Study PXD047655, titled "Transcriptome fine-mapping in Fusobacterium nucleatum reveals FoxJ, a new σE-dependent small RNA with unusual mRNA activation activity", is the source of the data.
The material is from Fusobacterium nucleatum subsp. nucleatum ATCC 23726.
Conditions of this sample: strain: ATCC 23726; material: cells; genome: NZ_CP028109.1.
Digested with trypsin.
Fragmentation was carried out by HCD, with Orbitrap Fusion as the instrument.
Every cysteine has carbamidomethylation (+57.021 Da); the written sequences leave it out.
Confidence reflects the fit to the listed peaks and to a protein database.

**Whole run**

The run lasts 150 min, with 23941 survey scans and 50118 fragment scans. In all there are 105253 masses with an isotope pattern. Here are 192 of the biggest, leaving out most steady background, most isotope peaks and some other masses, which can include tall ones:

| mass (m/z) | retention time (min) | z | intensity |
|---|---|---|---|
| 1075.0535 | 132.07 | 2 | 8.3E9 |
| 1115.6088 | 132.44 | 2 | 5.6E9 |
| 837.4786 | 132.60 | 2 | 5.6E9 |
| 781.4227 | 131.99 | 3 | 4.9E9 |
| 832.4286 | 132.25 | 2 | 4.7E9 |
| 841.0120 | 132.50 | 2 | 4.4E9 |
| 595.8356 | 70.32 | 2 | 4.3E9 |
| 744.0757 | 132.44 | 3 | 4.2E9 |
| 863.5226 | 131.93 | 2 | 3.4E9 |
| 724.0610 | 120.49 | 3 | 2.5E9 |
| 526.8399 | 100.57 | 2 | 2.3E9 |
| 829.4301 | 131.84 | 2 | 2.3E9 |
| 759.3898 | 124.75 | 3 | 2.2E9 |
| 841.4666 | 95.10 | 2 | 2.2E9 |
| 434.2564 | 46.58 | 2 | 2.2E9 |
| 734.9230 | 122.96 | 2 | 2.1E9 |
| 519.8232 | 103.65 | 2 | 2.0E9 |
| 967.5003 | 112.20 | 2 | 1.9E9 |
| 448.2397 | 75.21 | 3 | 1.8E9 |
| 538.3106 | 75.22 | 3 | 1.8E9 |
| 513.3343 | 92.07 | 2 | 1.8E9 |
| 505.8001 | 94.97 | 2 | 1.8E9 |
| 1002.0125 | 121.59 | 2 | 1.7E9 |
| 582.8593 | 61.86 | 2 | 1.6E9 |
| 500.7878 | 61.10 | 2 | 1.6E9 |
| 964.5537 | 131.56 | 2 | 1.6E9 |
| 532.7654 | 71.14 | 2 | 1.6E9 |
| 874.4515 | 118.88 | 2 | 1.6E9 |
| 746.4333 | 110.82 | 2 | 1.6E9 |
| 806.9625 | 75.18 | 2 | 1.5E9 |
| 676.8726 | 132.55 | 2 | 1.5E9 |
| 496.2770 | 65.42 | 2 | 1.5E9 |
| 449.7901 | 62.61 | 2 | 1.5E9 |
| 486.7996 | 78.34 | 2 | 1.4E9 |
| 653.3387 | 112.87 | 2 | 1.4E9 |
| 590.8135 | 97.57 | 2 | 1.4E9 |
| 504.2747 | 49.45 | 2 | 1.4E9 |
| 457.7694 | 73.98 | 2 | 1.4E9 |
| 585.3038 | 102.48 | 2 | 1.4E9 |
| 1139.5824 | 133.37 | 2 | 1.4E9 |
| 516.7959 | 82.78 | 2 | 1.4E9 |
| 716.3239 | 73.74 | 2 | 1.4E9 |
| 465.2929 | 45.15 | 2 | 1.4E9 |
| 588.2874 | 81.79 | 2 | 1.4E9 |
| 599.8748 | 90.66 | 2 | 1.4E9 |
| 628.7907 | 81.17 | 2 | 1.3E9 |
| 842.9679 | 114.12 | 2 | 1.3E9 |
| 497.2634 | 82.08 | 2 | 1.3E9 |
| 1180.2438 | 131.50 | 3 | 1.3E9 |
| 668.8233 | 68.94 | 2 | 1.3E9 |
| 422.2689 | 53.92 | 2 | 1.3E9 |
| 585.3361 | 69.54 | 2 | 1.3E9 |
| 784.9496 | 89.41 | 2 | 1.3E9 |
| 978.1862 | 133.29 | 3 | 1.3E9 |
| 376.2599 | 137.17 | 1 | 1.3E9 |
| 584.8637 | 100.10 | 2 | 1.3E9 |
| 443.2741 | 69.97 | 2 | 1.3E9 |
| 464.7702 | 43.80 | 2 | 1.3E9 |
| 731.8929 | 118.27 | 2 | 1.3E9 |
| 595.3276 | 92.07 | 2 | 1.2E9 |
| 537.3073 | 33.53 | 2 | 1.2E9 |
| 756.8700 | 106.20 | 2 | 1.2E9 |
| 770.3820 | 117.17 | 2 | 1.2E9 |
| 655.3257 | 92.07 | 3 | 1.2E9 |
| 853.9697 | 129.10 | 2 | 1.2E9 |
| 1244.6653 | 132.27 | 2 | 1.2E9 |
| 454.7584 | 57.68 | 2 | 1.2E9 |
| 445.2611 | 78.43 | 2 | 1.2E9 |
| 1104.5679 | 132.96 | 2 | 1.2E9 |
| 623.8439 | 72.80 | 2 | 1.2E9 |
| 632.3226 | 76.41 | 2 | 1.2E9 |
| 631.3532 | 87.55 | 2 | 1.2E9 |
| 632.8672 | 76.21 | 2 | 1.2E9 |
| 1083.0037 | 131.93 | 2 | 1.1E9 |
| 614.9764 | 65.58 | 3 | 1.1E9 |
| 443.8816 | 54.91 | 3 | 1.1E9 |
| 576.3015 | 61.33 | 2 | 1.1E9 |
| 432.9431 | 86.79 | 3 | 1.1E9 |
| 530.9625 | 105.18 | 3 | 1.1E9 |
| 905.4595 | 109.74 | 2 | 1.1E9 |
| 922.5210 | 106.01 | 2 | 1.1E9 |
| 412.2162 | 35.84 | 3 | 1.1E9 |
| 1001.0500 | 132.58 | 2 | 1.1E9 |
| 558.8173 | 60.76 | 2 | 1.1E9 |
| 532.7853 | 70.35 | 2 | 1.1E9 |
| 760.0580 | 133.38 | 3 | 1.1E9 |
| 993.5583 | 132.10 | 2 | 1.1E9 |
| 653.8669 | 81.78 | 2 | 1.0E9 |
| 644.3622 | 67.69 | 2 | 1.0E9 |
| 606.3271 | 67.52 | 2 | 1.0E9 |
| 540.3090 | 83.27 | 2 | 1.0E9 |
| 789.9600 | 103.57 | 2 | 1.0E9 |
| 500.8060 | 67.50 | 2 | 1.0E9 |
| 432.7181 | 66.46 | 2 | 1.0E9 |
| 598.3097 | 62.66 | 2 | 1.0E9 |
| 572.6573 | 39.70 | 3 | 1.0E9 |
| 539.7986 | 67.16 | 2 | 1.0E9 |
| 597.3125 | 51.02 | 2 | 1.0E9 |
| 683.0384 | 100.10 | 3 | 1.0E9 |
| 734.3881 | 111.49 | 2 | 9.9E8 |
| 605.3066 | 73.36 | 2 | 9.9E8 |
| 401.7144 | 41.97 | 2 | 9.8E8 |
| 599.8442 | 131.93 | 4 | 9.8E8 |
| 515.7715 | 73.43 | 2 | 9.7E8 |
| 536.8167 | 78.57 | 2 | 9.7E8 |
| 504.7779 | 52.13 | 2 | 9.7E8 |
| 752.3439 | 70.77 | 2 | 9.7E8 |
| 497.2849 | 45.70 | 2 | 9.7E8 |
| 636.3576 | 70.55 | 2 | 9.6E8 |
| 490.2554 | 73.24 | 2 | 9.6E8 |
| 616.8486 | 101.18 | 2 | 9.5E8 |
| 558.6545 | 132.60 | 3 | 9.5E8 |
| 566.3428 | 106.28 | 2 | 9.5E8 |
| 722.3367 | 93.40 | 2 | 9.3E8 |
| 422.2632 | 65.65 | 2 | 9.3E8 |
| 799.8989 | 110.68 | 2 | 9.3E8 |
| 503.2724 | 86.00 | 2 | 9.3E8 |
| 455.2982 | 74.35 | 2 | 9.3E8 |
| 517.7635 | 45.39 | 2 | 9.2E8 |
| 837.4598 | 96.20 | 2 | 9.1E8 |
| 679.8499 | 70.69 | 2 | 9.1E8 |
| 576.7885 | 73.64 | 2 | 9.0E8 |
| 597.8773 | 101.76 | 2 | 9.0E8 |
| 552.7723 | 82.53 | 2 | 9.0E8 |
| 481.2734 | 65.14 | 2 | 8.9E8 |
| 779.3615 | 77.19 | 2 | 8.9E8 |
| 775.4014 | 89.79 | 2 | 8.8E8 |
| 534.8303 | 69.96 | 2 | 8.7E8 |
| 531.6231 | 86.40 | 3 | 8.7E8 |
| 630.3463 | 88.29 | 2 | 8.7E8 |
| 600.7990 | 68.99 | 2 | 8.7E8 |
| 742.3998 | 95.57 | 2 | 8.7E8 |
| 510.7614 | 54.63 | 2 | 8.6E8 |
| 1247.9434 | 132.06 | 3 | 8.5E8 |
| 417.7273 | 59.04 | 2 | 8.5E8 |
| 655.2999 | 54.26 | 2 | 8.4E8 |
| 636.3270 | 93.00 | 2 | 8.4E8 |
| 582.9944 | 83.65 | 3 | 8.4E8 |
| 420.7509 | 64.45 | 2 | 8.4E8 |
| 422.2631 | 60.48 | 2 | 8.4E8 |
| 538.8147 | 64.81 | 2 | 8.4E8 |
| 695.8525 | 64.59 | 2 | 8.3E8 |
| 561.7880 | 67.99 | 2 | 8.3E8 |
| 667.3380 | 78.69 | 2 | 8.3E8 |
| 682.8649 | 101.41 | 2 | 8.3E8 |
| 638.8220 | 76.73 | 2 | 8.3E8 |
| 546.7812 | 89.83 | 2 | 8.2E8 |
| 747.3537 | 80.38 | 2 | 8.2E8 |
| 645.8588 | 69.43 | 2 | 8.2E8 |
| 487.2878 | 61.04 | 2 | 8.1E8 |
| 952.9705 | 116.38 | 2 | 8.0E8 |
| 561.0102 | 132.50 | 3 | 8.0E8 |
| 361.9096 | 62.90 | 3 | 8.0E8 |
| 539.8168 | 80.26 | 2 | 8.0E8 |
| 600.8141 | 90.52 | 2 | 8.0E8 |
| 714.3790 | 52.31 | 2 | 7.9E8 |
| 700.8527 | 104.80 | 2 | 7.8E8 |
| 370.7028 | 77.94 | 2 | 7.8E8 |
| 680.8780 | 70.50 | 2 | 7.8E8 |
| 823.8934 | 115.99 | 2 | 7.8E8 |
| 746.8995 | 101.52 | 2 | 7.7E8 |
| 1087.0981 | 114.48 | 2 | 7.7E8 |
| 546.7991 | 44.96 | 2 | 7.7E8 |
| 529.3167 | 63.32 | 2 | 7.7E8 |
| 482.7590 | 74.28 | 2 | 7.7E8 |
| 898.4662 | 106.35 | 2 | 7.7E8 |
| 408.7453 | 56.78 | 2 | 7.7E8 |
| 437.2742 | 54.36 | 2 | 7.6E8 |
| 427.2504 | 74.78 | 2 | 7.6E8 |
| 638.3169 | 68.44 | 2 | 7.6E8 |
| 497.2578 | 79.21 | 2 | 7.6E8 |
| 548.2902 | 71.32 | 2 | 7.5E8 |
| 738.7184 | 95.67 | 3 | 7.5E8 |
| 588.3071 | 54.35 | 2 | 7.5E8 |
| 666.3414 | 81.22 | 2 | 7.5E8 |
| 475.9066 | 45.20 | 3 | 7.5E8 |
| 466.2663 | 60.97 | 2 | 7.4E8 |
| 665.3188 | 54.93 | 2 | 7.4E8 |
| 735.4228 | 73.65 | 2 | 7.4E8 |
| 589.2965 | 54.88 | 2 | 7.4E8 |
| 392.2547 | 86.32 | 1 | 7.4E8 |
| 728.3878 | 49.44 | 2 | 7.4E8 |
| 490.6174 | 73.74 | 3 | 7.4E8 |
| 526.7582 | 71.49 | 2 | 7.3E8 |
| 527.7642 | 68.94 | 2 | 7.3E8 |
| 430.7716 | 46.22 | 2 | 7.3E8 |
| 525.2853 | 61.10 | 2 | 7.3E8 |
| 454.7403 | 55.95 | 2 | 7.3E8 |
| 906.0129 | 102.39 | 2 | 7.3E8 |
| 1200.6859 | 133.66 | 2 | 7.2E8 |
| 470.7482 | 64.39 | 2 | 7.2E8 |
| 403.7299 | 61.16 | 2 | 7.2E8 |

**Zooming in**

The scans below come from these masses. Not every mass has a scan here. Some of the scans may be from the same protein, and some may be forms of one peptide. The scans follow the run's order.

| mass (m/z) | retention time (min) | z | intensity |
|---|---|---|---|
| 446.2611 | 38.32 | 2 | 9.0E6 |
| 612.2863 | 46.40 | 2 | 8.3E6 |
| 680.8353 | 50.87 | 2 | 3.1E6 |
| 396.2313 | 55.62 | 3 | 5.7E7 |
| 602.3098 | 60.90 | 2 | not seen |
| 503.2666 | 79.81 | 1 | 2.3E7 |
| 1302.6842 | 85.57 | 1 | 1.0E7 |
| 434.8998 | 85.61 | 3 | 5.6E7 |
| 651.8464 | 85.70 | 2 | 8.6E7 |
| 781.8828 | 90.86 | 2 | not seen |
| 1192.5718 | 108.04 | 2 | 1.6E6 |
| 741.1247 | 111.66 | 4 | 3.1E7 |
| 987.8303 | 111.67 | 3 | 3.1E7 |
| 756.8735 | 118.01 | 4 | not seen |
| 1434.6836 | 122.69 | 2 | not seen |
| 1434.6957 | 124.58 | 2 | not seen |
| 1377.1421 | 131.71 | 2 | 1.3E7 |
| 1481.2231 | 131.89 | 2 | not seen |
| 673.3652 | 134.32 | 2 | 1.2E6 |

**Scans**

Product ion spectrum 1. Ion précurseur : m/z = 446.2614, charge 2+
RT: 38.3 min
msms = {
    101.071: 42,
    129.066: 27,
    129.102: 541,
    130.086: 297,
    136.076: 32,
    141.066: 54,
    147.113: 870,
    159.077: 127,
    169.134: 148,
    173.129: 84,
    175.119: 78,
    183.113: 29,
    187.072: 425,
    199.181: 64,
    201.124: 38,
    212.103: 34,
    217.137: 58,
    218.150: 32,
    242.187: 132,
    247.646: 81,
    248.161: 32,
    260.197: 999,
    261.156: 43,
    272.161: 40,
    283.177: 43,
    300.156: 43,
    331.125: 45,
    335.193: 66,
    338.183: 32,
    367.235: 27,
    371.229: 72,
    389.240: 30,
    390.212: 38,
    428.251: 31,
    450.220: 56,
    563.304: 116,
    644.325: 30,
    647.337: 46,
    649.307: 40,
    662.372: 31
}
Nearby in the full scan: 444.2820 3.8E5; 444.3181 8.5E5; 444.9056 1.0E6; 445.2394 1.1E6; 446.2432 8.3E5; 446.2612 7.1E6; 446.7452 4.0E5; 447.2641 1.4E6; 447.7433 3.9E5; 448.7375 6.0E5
Putative peptide: KTVESSLK
Est. probability: 98%
Close rivals: none close
What each peak is:
| m/z | ion |
|---|---|
| 129.102 | y1-H2O |
| 130.086 | y1-NH3 |
| 147.113 | y1 |
| 173.129 | int. TV-CO |
| 183.113 | int. TV-H2O |
| 201.124 | int. TV |
| 242.187 | y2-H2O |
| 260.197 | y2 |
| 563.304 | y5 |
| 662.372 | y6 |

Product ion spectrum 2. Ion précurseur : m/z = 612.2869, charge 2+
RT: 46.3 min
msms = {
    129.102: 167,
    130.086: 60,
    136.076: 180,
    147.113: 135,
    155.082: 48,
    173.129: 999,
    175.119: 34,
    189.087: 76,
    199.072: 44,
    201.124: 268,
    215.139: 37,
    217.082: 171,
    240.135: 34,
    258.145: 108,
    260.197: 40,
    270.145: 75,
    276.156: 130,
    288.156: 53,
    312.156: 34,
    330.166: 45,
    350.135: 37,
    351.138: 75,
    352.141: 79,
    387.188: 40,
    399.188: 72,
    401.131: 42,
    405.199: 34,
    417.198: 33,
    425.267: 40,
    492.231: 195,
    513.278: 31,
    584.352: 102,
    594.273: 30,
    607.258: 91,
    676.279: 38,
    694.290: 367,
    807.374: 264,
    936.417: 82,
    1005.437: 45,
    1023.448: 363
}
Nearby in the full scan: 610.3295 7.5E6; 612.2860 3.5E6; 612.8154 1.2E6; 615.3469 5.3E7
Putative peptide: SLSEISDSEEK
Est. probability: 99%
Close rivals: none close
Source protein: 4-hydroxy-3-methylbut-2-enyl diphosphate reductase (ispH, Q8RI52)
What each peak is:
| m/z | ion |
|---|---|
| 129.102 | y1-H2O |
| 130.086 | y1-NH3 |
| 147.113 | y1 |
| 173.129 | a2 |
| 189.087 | int. SE-CO |
| 199.072 | int. SE-H2O |
| 201.124 | b2 |
| 217.082 | int. SE |
| 258.145 | y2-H2O |
| 270.145 | b3-H2O |
| 276.156 | y2 |
| 288.156 | b3 |
| 312.156 | int. LSE-H2O |
| 330.166 | int. LSE |
| 387.188 | y3-H2O |
| 399.188 | b4-H2O |
| 405.199 | y3 |
| 417.198 | b4 |
| 492.231 | y4 |
| 607.258 | y5 |
| 676.279 | y6-H2O |
| 694.290 | y6 |
| 807.374 | y7 |
| 936.417 | y8 |
| 1005.437 | y9-H2O |
| 1023.448 | y9 |

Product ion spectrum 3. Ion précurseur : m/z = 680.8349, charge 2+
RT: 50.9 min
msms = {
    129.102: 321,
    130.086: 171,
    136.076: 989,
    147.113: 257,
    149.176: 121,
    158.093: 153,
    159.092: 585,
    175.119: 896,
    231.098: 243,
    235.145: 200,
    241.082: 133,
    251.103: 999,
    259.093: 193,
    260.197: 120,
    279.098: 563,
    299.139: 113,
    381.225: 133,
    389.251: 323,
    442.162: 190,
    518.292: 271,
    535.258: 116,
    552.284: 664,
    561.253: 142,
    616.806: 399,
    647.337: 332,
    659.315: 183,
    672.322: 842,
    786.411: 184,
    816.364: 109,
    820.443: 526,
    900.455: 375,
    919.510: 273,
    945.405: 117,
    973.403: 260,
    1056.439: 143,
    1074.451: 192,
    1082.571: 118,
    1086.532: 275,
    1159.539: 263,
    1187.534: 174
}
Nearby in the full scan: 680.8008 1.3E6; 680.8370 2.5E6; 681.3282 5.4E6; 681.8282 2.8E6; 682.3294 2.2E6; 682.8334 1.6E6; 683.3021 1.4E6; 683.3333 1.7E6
Putative peptide: DYYVSSKEEIK
Est. probability: 99%
Close rivals: none close
Source protein: Glycoprotein (HMPREF0397_0485, D5RBA0)
What each peak is:
| m/z | ion |
|---|---|
| 129.102 | y1-H2O |
| 130.086 | y1-NH3 |
| 136.076 | imm Y |
| 147.113 | y1 |
| 251.103 | a2 |
| 260.197 | y2 |
| 279.098 | b2 |
| 442.162 | b3 |
| 672.322 | precursor-NH3 2+ |
| 820.443 | y7 |
| 919.510 | y8 |
| 1082.571 | y9 |
Probable second peptide in the scan: EEWNREETLR (2+), giving y1 175.119, b2 259.093, y3 389.251, y4 518.292, y5 647.337, b7 973.403, b8 1074.451, b9 1187.534

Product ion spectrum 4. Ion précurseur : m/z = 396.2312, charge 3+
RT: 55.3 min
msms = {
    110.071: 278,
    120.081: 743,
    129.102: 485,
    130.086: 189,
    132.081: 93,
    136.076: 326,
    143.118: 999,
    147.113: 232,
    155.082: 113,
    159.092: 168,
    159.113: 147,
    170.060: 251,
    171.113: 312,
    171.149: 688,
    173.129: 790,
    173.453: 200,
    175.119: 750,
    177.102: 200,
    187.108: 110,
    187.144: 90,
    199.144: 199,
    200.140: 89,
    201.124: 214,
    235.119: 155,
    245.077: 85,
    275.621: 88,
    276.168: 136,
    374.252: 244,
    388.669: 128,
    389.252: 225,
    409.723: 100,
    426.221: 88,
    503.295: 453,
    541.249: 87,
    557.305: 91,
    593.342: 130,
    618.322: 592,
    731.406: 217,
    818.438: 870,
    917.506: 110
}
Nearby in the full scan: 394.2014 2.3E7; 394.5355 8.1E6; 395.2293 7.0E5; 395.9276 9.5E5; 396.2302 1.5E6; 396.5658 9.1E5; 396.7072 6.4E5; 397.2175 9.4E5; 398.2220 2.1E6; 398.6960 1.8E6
Putative peptide: AVVVSLDEAKR
Est. probability: 99%
Close rivals: none close
Source protein: 4-hydroxy-3-methylbut-2-enyl diphosphate reductase (ispH, Q8RI52)
What each peak is:
| m/z | ion |
|---|---|
| 143.118 | a2 |
| 159.113 | int. VS-CO |
| 171.113 | b2 |
| 171.149 | int. VV-CO |
| 173.129 | int. SL-CO |
| 175.119 | y1 |
| 187.108 | int. VS |
| 199.144 | int. VV |
| 200.140 | int. AK |
| 201.124 | int. SL |
| 245.077 | int. DE |
| 374.252 | y3 |
| 409.723 | y7 2+ |
| 503.295 | y4 |
| 618.322 | y5 |
| 731.406 | y6 |
| 818.438 | y7 |
| 917.506 | y8 |

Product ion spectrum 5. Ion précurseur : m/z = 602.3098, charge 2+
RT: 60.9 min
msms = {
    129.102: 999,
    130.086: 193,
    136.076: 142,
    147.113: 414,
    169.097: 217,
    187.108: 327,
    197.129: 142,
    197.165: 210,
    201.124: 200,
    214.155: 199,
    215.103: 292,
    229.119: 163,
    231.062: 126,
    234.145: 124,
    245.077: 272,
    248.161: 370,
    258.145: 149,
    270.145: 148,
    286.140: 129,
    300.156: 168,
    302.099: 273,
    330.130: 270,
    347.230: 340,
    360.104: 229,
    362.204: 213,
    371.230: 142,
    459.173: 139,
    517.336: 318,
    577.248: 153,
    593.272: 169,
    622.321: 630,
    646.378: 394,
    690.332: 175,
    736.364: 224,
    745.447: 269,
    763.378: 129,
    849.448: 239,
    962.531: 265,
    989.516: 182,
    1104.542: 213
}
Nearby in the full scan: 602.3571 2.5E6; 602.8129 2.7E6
Putative peptide: VDDEVEGIVTK
Est. probability: 99%
Close rivals: none close
Source protein: a variant or close relative of 4-hydroxy-3-methylbut-2-enyl diphosphate reductase (ispH, Q8RI52)
What each peak is:
| m/z | ion |
|---|---|
| 129.102 | y1-H2O |
| 130.086 | y1-NH3 |
| 147.113 | y1 |
| 187.108 | a2 |
| 215.103 | b2 |
| 248.161 | y2 |
| 286.140 | int. VEG |
| 300.156 | int. EGI |
| 330.130 | b3 |
| 347.230 | y3 |
| 360.104 | int. DDE |
| 371.230 | int. GIVT |
| 459.173 | b4 |
| 517.336 | y5 |
| 646.378 | y6 |
| 745.447 | y7 |
| 989.516 | y9 |
| 1104.542 | y10 |
Probable second peptide in the scan: KLILNPYGASK (2+), giving y2 234.145, y4 362.204, y6 622.321, y7 736.364, y8 849.448, y9 962.531

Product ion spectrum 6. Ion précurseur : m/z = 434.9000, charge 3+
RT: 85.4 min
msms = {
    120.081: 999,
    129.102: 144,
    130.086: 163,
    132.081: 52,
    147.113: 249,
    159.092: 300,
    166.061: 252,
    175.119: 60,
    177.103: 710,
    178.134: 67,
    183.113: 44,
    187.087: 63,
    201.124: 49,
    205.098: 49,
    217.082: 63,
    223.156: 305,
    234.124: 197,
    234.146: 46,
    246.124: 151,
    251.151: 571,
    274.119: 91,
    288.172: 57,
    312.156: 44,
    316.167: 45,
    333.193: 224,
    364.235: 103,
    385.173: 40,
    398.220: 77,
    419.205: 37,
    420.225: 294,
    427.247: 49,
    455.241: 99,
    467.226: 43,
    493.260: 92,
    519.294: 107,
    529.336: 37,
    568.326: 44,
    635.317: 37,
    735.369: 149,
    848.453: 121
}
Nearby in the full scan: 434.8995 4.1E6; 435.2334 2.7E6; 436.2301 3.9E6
Putative peptide: GFIHISEVSWK
Est. probability: 99%
Close rivals: none close
Source protein: 4-hydroxy-3-methylbut-2-enyl diphosphate reductase (ispH, Q8RI52)
What each peak is:
| m/z | ion |
|---|---|
| 120.081 | imm F |
| 129.102 | y1-H2O |
| 130.086 | y1-NH3 |
| 147.113 | y1 |
| 159.092 | imm W |
| 177.103 | a2 |
| 183.113 | int. IS-H2O |
| 187.087 | b2-H2O |
| 201.124 | int. IS |
| 205.098 | b2 |
| 217.082 | int. SE |
| 223.156 | int. IH-CO |
| 246.124 | int. SW-CO |
| 251.151 | int. IH |
| 274.119 | int. SW |
| 316.167 | y2-NH3 |
| 333.193 | y2 |
| 364.235 | int. IHI |
| 398.220 | int. FIH |
| 420.225 | y3 |
| 427.247 | a4 |
| 455.241 | b4 |
| 467.226 | int. HISE |
| 493.260 | y8 2+ |
| 519.294 | y4 |
| 568.326 | b5 |
| 735.369 | y6 |
| 848.453 | y7 |

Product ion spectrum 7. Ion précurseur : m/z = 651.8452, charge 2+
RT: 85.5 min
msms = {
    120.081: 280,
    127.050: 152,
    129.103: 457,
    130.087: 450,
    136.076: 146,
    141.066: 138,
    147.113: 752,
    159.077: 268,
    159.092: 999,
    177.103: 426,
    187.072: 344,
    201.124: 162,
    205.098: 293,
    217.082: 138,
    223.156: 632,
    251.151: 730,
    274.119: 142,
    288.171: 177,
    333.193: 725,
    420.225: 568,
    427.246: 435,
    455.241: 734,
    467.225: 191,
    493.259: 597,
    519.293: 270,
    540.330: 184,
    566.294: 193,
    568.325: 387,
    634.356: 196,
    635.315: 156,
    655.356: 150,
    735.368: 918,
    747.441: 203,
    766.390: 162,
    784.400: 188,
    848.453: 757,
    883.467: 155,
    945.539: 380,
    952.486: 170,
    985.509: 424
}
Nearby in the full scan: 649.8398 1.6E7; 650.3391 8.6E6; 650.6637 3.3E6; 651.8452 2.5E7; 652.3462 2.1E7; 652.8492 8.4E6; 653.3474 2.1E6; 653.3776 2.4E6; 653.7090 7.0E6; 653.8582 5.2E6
Same neutral mass as scan 6, in a different charge state and at about the same time. Shared peaks include scan 6's b5, y1, y2, y3, y4, y6, y7 and y8 2+.
Putative peptide: GFIHISEVSWK
Est. probability: 99%
Close rivals: none close
Source protein: 4-hydroxy-3-methylbut-2-enyl diphosphate reductase (ispH, Q8RI52)
What each peak is:
| m/z | ion |
|---|---|
| 120.081 | imm F |
| 129.103 | y1-H2O |
| 130.087 | y1-NH3 |
| 147.113 | y1 |
| 159.092 | imm W |
| 177.103 | a2 |
| 201.124 | int. IS |
| 205.098 | b2 |
| 217.082 | int. SE |
| 223.156 | int. IH-CO |
| 251.151 | int. IH |
| 274.119 | int. SW |
| 333.193 | y2 |
| 420.225 | y3 |
| 427.246 | a4 |
| 455.241 | b4 |
| 467.225 | int. HISE |
| 493.259 | y8 2+ |
| 519.293 | y4 |
| 540.330 | a5 |
| 568.325 | b5 |
| 655.356 | b6 |
| 735.368 | y6 |
| 766.390 | b7-H2O |
| 784.400 | b7 |
| 848.453 | y7 |
| 883.467 | b8 |
| 952.486 | b9-H2O |
| 985.509 | y8 |

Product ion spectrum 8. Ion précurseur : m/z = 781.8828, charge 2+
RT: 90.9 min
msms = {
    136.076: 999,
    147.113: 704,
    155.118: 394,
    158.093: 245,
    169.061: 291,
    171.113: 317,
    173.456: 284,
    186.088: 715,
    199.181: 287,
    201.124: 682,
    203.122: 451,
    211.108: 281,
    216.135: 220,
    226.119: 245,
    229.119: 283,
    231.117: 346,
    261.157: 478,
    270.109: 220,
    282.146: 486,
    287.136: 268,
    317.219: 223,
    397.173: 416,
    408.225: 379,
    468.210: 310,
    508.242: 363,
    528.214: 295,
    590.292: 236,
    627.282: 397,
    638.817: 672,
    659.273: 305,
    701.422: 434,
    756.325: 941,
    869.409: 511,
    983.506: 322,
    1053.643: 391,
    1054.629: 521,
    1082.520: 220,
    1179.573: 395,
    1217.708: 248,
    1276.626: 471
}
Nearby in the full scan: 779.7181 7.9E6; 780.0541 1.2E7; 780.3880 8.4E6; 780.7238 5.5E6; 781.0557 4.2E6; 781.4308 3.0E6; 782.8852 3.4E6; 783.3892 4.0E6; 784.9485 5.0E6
Putative peptide: NATPPSDMVEIFNK
Est. probability: 99%
Close rivals: none close
Source protein: Glycoprotein (HMPREF0397_0485, D5RBA0)
What each peak is:
| m/z | ion |
|---|---|
| 147.113 | y1 |
| 158.093 | a2 |
| 169.061 | b2-NH3 |
| 186.088 | b2 |
| 261.157 | y2 |
| 270.109 | b3-NH3 |
| 282.146 | int. PPS |
| 287.136 | b3 |
| 397.173 | int. PPSD |
| 408.225 | y3 |
| 528.214 | int. PPSDM |
| 590.292 | y10 2+ |
| 627.282 | int. PPSDMV |
| 638.817 | y11 2+ |
| 659.273 | int. PSDMVE |
| 1082.520 | y9 |
| 1179.573 | y10 |
| 1276.626 | y11 |

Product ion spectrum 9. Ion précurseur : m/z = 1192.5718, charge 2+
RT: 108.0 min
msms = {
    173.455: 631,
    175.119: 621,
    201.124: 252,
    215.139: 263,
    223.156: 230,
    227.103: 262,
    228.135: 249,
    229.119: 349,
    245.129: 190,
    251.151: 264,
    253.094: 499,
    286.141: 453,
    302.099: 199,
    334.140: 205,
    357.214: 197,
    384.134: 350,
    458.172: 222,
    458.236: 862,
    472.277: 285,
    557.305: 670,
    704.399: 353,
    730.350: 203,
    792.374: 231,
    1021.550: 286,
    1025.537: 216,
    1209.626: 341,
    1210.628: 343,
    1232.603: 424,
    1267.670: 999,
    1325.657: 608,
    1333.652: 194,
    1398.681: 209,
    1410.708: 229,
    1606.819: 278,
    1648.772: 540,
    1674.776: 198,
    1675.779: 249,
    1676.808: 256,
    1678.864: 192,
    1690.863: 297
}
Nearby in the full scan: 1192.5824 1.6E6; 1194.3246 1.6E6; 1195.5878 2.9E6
Putative peptide: VEGVIESMDQNFSYLDVPGER
Est. probability: 55%
Close rivals: none close
Source protein: 4-hydroxy-3-methylbut-2-enyl diphosphate reductase (ispH, Q8RI52), if the peptide is right
What each peak is:
| m/z | ion |
|---|---|
| 175.119 | y1 |
| 201.124 | a2 |
| 229.119 | b2 |
| 286.141 | b3 |
| 458.236 | y4 |
| 557.305 | y5 |

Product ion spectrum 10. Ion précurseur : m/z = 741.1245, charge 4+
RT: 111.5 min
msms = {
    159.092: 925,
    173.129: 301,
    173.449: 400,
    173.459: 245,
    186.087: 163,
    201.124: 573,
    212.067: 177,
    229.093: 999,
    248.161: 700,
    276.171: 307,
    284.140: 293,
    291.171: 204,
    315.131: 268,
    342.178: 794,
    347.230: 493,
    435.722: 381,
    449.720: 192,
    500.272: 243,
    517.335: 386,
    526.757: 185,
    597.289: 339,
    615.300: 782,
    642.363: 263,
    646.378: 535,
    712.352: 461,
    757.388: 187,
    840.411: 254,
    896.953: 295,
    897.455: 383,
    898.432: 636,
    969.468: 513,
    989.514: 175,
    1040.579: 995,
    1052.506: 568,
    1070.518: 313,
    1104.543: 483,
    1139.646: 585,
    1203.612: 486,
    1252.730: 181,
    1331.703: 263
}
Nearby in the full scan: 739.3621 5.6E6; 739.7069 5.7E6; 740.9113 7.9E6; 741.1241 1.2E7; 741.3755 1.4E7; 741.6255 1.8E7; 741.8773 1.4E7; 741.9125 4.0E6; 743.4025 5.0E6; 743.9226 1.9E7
Compared with scan 5, this peptide measures about 1757.86 Da heavier. Shared peaks include scan 5's y2, y3, y5, y6, y9 and y10.
Putative peptide: KLEEDPWATVANEFKVDDEVEGIVTK
Est. probability: 99%
Close rivals: none close
Source protein: a variant or close relative of 4-hydroxy-3-methylbut-2-enyl diphosphate reductase (ispH, Q8RI52)
What each peak is:
| m/z | ion |
|---|---|
| 159.092 | imm W |
| 173.129 | int. TV-CO |
| 186.087 | int. AN |
| 201.124 | int. TV |
| 248.161 | y2 |
| 276.171 | int. FK |
| 284.140 | int. PW |
| 315.131 | int. ANE |
| 347.230 | y3 |
| 449.720 | b7 2+ |
| 500.272 | b4 |
| 517.335 | y5 |
| 526.757 | b9-H2O 2+ |
| 597.289 | b5-H2O |
| 615.300 | b5 |
| 646.378 | y6 |
| 712.352 | b6 |
| 896.953 | y16 2+ |
| 897.455 | y16 2+ isotope |
| 898.432 | b7 |
| 969.468 | b8 |
| 989.514 | y9 |
| 1052.506 | b9-H2O |
| 1070.518 | b9 |
| 1104.543 | y10 |
| 1203.612 | y11 |
| 1331.703 | y12 |

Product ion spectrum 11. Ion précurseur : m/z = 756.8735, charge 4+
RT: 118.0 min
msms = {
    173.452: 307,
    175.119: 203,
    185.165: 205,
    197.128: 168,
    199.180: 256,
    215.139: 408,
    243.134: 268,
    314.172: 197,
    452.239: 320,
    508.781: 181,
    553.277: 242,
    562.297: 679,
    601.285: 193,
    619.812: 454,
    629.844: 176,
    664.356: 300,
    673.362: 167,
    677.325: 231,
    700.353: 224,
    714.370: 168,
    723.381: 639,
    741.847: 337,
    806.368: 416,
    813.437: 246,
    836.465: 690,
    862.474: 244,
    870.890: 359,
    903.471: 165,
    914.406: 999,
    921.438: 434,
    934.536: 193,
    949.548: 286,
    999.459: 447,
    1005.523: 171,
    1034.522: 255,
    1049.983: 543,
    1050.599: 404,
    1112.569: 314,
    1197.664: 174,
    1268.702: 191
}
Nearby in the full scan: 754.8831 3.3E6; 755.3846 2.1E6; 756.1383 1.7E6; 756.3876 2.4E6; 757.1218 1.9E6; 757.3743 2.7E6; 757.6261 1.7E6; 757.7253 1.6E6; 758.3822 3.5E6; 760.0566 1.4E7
Putative peptide: VGDTVEVLITGLSEEEDDQEYITASRR
Est. probability: 99%
Close rivals: none close
Source protein: a variant or close relative of 4-hydroxy-3-methylbut-2-enyl diphosphate reductase (ispH, Q8RI52)
What each peak is:
| m/z | ion |
|---|---|
| 175.119 | y1 |
| 197.128 | int. IT-H2O |
| 215.139 | int. IT |
| 562.297 | y9 2+ |
| 601.285 | b6 |
| 619.812 | y10 2+ |
| 677.325 | y11 2+ |
| 700.353 | b7 |
| 741.847 | y12 2+ |
| 806.368 | y13 2+ |
| 813.437 | b8 |
| 870.890 | y14 2+ |
| 914.406 | y15 2+ |
| 999.459 | y17 2+ |
| 1049.983 | y18 2+ |

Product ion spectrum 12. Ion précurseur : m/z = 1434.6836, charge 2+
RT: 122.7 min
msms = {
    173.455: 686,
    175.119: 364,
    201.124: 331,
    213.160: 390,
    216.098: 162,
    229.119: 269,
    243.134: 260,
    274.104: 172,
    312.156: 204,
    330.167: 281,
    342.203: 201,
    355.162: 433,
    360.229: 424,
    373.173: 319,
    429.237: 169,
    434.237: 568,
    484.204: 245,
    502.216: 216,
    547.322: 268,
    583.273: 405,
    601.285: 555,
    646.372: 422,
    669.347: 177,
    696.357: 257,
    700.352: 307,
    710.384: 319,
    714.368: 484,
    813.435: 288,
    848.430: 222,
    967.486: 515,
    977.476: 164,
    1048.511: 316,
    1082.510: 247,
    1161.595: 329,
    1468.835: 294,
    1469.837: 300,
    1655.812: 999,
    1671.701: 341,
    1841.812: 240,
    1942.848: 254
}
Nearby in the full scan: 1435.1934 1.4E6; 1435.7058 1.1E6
Against scan 11, the neutral mass is about 156.11 Da lighter. Recurring here: scan 11's b6, b7, b8 and y1.
Putative peptide: VGDTVEVLITGLSEEEDDQEYITASR
Est. probability: 90%
Close rivals: VGDTEVVLITGLSEEEDDQEYITASR (prob. 5%)
Two adjacent residues could be the other way round.
Source protein: a variant or close relative of 4-hydroxy-3-methylbut-2-enyl diphosphate reductase (ispH, Q8RI52)
What each peak is, taking the likeliest candidate:
| m/z | ion |
|---|---|
| 175.119 | y1 |
| 201.124 | int. TV |
| 213.160 | int. VL |
| 229.119 | int. VE |
| 274.104 | int. GDT |
| 312.156 | int. TVE-H2O |
| 330.167 | int. TVE |
| 342.203 | int. EVL |
| 355.162 | b4-H2O |
| 373.173 | b4 |
| 429.237 | int. TVEV |
| 434.237 | y4 |
| 547.322 | y5 |
| 583.273 | b6-H2O |
| 601.285 | b6 |
| 700.352 | b7 |
| 710.384 | y6 |
| 813.435 | b8 |
| 967.486 | y8 |
| 1082.510 | y9 |
| 1671.701 | y14 |
| 1841.812 | y16 |
| 1942.848 | y17 |

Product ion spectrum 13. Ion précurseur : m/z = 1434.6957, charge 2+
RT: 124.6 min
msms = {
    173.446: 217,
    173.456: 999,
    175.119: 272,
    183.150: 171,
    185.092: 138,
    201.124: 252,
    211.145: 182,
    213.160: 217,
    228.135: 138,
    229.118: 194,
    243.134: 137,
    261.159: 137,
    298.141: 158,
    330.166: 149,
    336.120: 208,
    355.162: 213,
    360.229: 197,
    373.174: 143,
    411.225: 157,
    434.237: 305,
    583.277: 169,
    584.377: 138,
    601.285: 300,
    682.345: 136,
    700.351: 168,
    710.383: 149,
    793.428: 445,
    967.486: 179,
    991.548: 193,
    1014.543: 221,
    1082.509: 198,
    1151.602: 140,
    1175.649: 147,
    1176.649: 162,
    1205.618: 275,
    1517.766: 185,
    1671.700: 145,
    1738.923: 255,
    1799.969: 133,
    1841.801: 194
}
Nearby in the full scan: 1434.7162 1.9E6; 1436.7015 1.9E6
The same precursor as scan 12, but 2 min later. The peaks in common include scan 12's b7, y1, y4, y6, y8, y9, y14 and y16.
Putative peptide: VGDTVEVLITGLSEEEDDQEYITASR
Est. probability: 90%
Close rivals: none close
Source protein: a variant or close relative of 4-hydroxy-3-methylbut-2-enyl diphosphate reductase (ispH, Q8RI52)
What each peak is:
| m/z | ion |
|---|---|
| 175.119 | y1 |
| 330.166 | int. TVE |
| 355.162 | b4-H2O |
| 373.174 | b4 |
| 434.237 | y4 |
| 583.277 | b6-H2O |
| 601.285 | b6 |
| 682.345 | b7-H2O |
| 700.351 | b7 |
| 710.383 | y6 |
| 967.486 | y8 |
| 1082.509 | y9 |
| 1671.700 | y14 |
| 1841.801 | y16 |

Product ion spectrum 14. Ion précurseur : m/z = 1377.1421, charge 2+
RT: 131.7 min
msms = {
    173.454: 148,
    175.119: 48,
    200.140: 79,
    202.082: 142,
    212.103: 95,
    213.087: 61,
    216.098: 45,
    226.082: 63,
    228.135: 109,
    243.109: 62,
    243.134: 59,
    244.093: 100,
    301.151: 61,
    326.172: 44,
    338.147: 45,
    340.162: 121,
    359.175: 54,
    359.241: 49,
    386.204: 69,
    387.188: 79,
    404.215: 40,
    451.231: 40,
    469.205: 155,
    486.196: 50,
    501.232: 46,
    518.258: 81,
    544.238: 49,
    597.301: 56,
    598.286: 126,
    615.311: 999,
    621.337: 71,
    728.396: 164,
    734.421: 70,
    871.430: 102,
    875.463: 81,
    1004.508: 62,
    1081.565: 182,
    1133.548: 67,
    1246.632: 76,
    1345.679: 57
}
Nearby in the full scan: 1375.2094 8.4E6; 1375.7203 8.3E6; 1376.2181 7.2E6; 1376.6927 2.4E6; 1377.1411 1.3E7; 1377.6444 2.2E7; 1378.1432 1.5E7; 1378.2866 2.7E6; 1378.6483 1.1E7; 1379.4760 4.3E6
Putative peptide: SNVNENQNEFSLMLEEFLPNQEK
Est. probability: 99%
Close rivals: none close
Source protein: 4-hydroxy-3-methylbut-2-enyl diphosphate reductase (ispH, Q8RI52)
What each peak is:
| m/z | ion |
|---|---|
| 202.082 | b2 |
| 212.103 | int. PN |
| 216.098 | int. NE-CO |
| 226.082 | int. NE-H2O |
| 243.109 | int. NQ |
| 243.134 | int. LE |
| 244.093 | int. NE |
| 301.151 | b3 |
| 340.162 | int. PNQ |
| 386.204 | y3-H2O |
| 387.188 | y3-NH3 |
| 404.215 | y3 |
| 469.205 | int. PNQE |
| 486.196 | int. NENQ |
| 501.232 | y4-NH3 |
| 518.258 | y4 |
| 544.238 | b5 |
| 597.301 | y5-H2O |
| 598.286 | y5-NH3 |
| 615.311 | y5 |
| 728.396 | y6 |
| 875.463 | y7 |
| 1004.508 | y8 |
| 1133.548 | y9 |
| 1246.632 | y10 |

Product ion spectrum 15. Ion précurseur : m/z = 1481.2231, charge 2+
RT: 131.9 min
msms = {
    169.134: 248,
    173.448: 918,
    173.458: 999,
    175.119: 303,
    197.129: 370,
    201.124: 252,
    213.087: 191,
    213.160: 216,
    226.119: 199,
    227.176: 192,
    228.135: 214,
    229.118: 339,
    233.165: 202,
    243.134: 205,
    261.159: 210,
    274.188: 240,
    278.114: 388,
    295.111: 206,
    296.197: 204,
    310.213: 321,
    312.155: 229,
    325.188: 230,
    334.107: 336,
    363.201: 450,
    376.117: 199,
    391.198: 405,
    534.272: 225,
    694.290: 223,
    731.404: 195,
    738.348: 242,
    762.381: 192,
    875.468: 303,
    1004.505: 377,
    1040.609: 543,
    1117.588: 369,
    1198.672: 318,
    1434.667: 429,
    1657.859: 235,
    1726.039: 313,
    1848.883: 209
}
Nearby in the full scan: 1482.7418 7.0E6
Putative peptide: GGYLVEAFLYPGFLPNSLSEISDSEEK
Est. probability: 60%
Close rivals: none close
Source protein: 4-hydroxy-3-methylbut-2-enyl diphosphate reductase (ispH, Q8RI52), if the peptide is right
What each peak is:
| m/z | ion |
|---|---|
| 278.114 | b3 |
| 363.201 | a4 |
| 391.198 | b4 |
| 694.290 | y6 |
| 1434.667 | y13 |
| 1848.883 | y17 |

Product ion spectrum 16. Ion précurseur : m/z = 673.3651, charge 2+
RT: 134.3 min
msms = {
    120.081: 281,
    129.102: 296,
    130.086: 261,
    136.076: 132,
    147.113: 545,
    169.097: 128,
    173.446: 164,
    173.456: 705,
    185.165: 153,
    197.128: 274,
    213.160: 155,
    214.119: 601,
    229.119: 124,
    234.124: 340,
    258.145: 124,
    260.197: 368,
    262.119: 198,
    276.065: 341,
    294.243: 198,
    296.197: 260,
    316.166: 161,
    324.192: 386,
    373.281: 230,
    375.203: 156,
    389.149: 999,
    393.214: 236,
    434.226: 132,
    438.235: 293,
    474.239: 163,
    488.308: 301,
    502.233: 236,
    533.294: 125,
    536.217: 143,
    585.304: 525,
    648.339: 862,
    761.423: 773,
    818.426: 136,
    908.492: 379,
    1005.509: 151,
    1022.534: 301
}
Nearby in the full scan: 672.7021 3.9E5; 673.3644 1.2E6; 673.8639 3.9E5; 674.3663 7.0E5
Putative peptide: [Gln->pyro-Glu]-QLVNFLCDLLK
Est. probability: 99%
Close rivals: none close
Source protein: Glycoprotein (HMPREF0397_0485, D5RBA0)
What each peak is:
| m/z | ion |
|---|---|
| 120.081 | imm F |
| 129.102 | y1-H2O |
| 130.086 | y1-NH3 |
| 147.113 | y1 |
| 185.165 | int. LV-CO |
| 197.128 | a2 |
| 213.160 | int. LV |
| 214.119 | int. VN |
| 229.119 | int. DL |
| 234.124 | int. NF-CO |
| 260.197 | y2 |
| 262.119 | int. NF |
| 276.065 | int. CD |
| 296.197 | a3 |
| 324.192 | b3 |
| 373.281 | y3 |
| 375.203 | int. NFL |
| 389.149 | int. LCD |
| 438.235 | b4 |
| 488.308 | y4 |
| 502.233 | int. LCDL |
| 536.217 | int. FLCD |
| 585.304 | b5 |
| 648.339 | y5 |
| 761.423 | y6 |
| 908.492 | y7 |
| 1005.509 | y8-NH3 |
| 1022.534 | y8 |

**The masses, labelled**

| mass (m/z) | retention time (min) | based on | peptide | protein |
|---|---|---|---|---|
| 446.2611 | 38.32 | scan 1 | KTVESSLK | - |
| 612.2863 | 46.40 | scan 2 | SLSEISDSEEK | ispH |
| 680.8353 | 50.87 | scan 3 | DYYVSSKEEIK | Glycoprotein (D5RBA0) |
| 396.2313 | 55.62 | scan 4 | AVVVSLDEAKR | ispH |
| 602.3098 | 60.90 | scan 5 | VDDEVEGIVTK | a variant or close relative of ispH |
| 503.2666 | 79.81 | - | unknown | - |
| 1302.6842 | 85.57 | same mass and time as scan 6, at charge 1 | GFIHISEVSWK | ispH |
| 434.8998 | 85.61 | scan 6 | GFIHISEVSWK | ispH |
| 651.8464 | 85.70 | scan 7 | GFIHISEVSWK | ispH |
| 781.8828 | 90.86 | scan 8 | NATPPSDMVEIFNK | Glycoprotein (D5RBA0) |
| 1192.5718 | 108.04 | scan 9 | VEGVIESMDQNFSYLDVPGER (uncertain) | ispH, if the peptide is right |
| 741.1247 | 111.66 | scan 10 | KLEEDPWATVANEFKVDDEVEGIVTK | a variant or close relative of ispH |
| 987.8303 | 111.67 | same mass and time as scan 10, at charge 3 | KLEEDPWATVANEFKVDDEVEGIVTK | a variant or close relative of ispH |
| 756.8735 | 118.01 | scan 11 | VGDTVEVLITGLSEEEDDQEYITASRR | a variant or close relative of ispH |
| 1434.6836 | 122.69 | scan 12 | VGDTVEVLITGLSEEEDDQEYITASR | a variant or close relative of ispH |
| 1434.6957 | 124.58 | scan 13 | VGDTVEVLITGLSEEEDDQEYITASR | a variant or close relative of ispH |
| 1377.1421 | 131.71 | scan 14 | SNVNENQNEFSLMLEEFLPNQEK | ispH |
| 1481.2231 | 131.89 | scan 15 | GGYLVEAFLYPGFLPNSLSEISDSEEK (uncertain) | ispH, if the peptide is right |
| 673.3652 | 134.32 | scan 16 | [Gln->pyro-Glu]-QLVNFLCDLLK | Glycoprotein (D5RBA0) |

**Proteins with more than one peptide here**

- Scans 2, 4, 5, 6, 7, 10, 11, 12, 13 and 14: 8 peptides of 4-hydroxy-3-methylbut-2-enyl diphosphate reductase (ispH, Q8RI52) or of its close relatives. Scans 9 and 15 may belong here too.
- Scans 3, 8 and 16: 3 peptides of Glycoprotein (HMPREF0397_0485, D5RBA0). These scans cover residues 21-34, 61-71 and 235-245 of its 309 residues.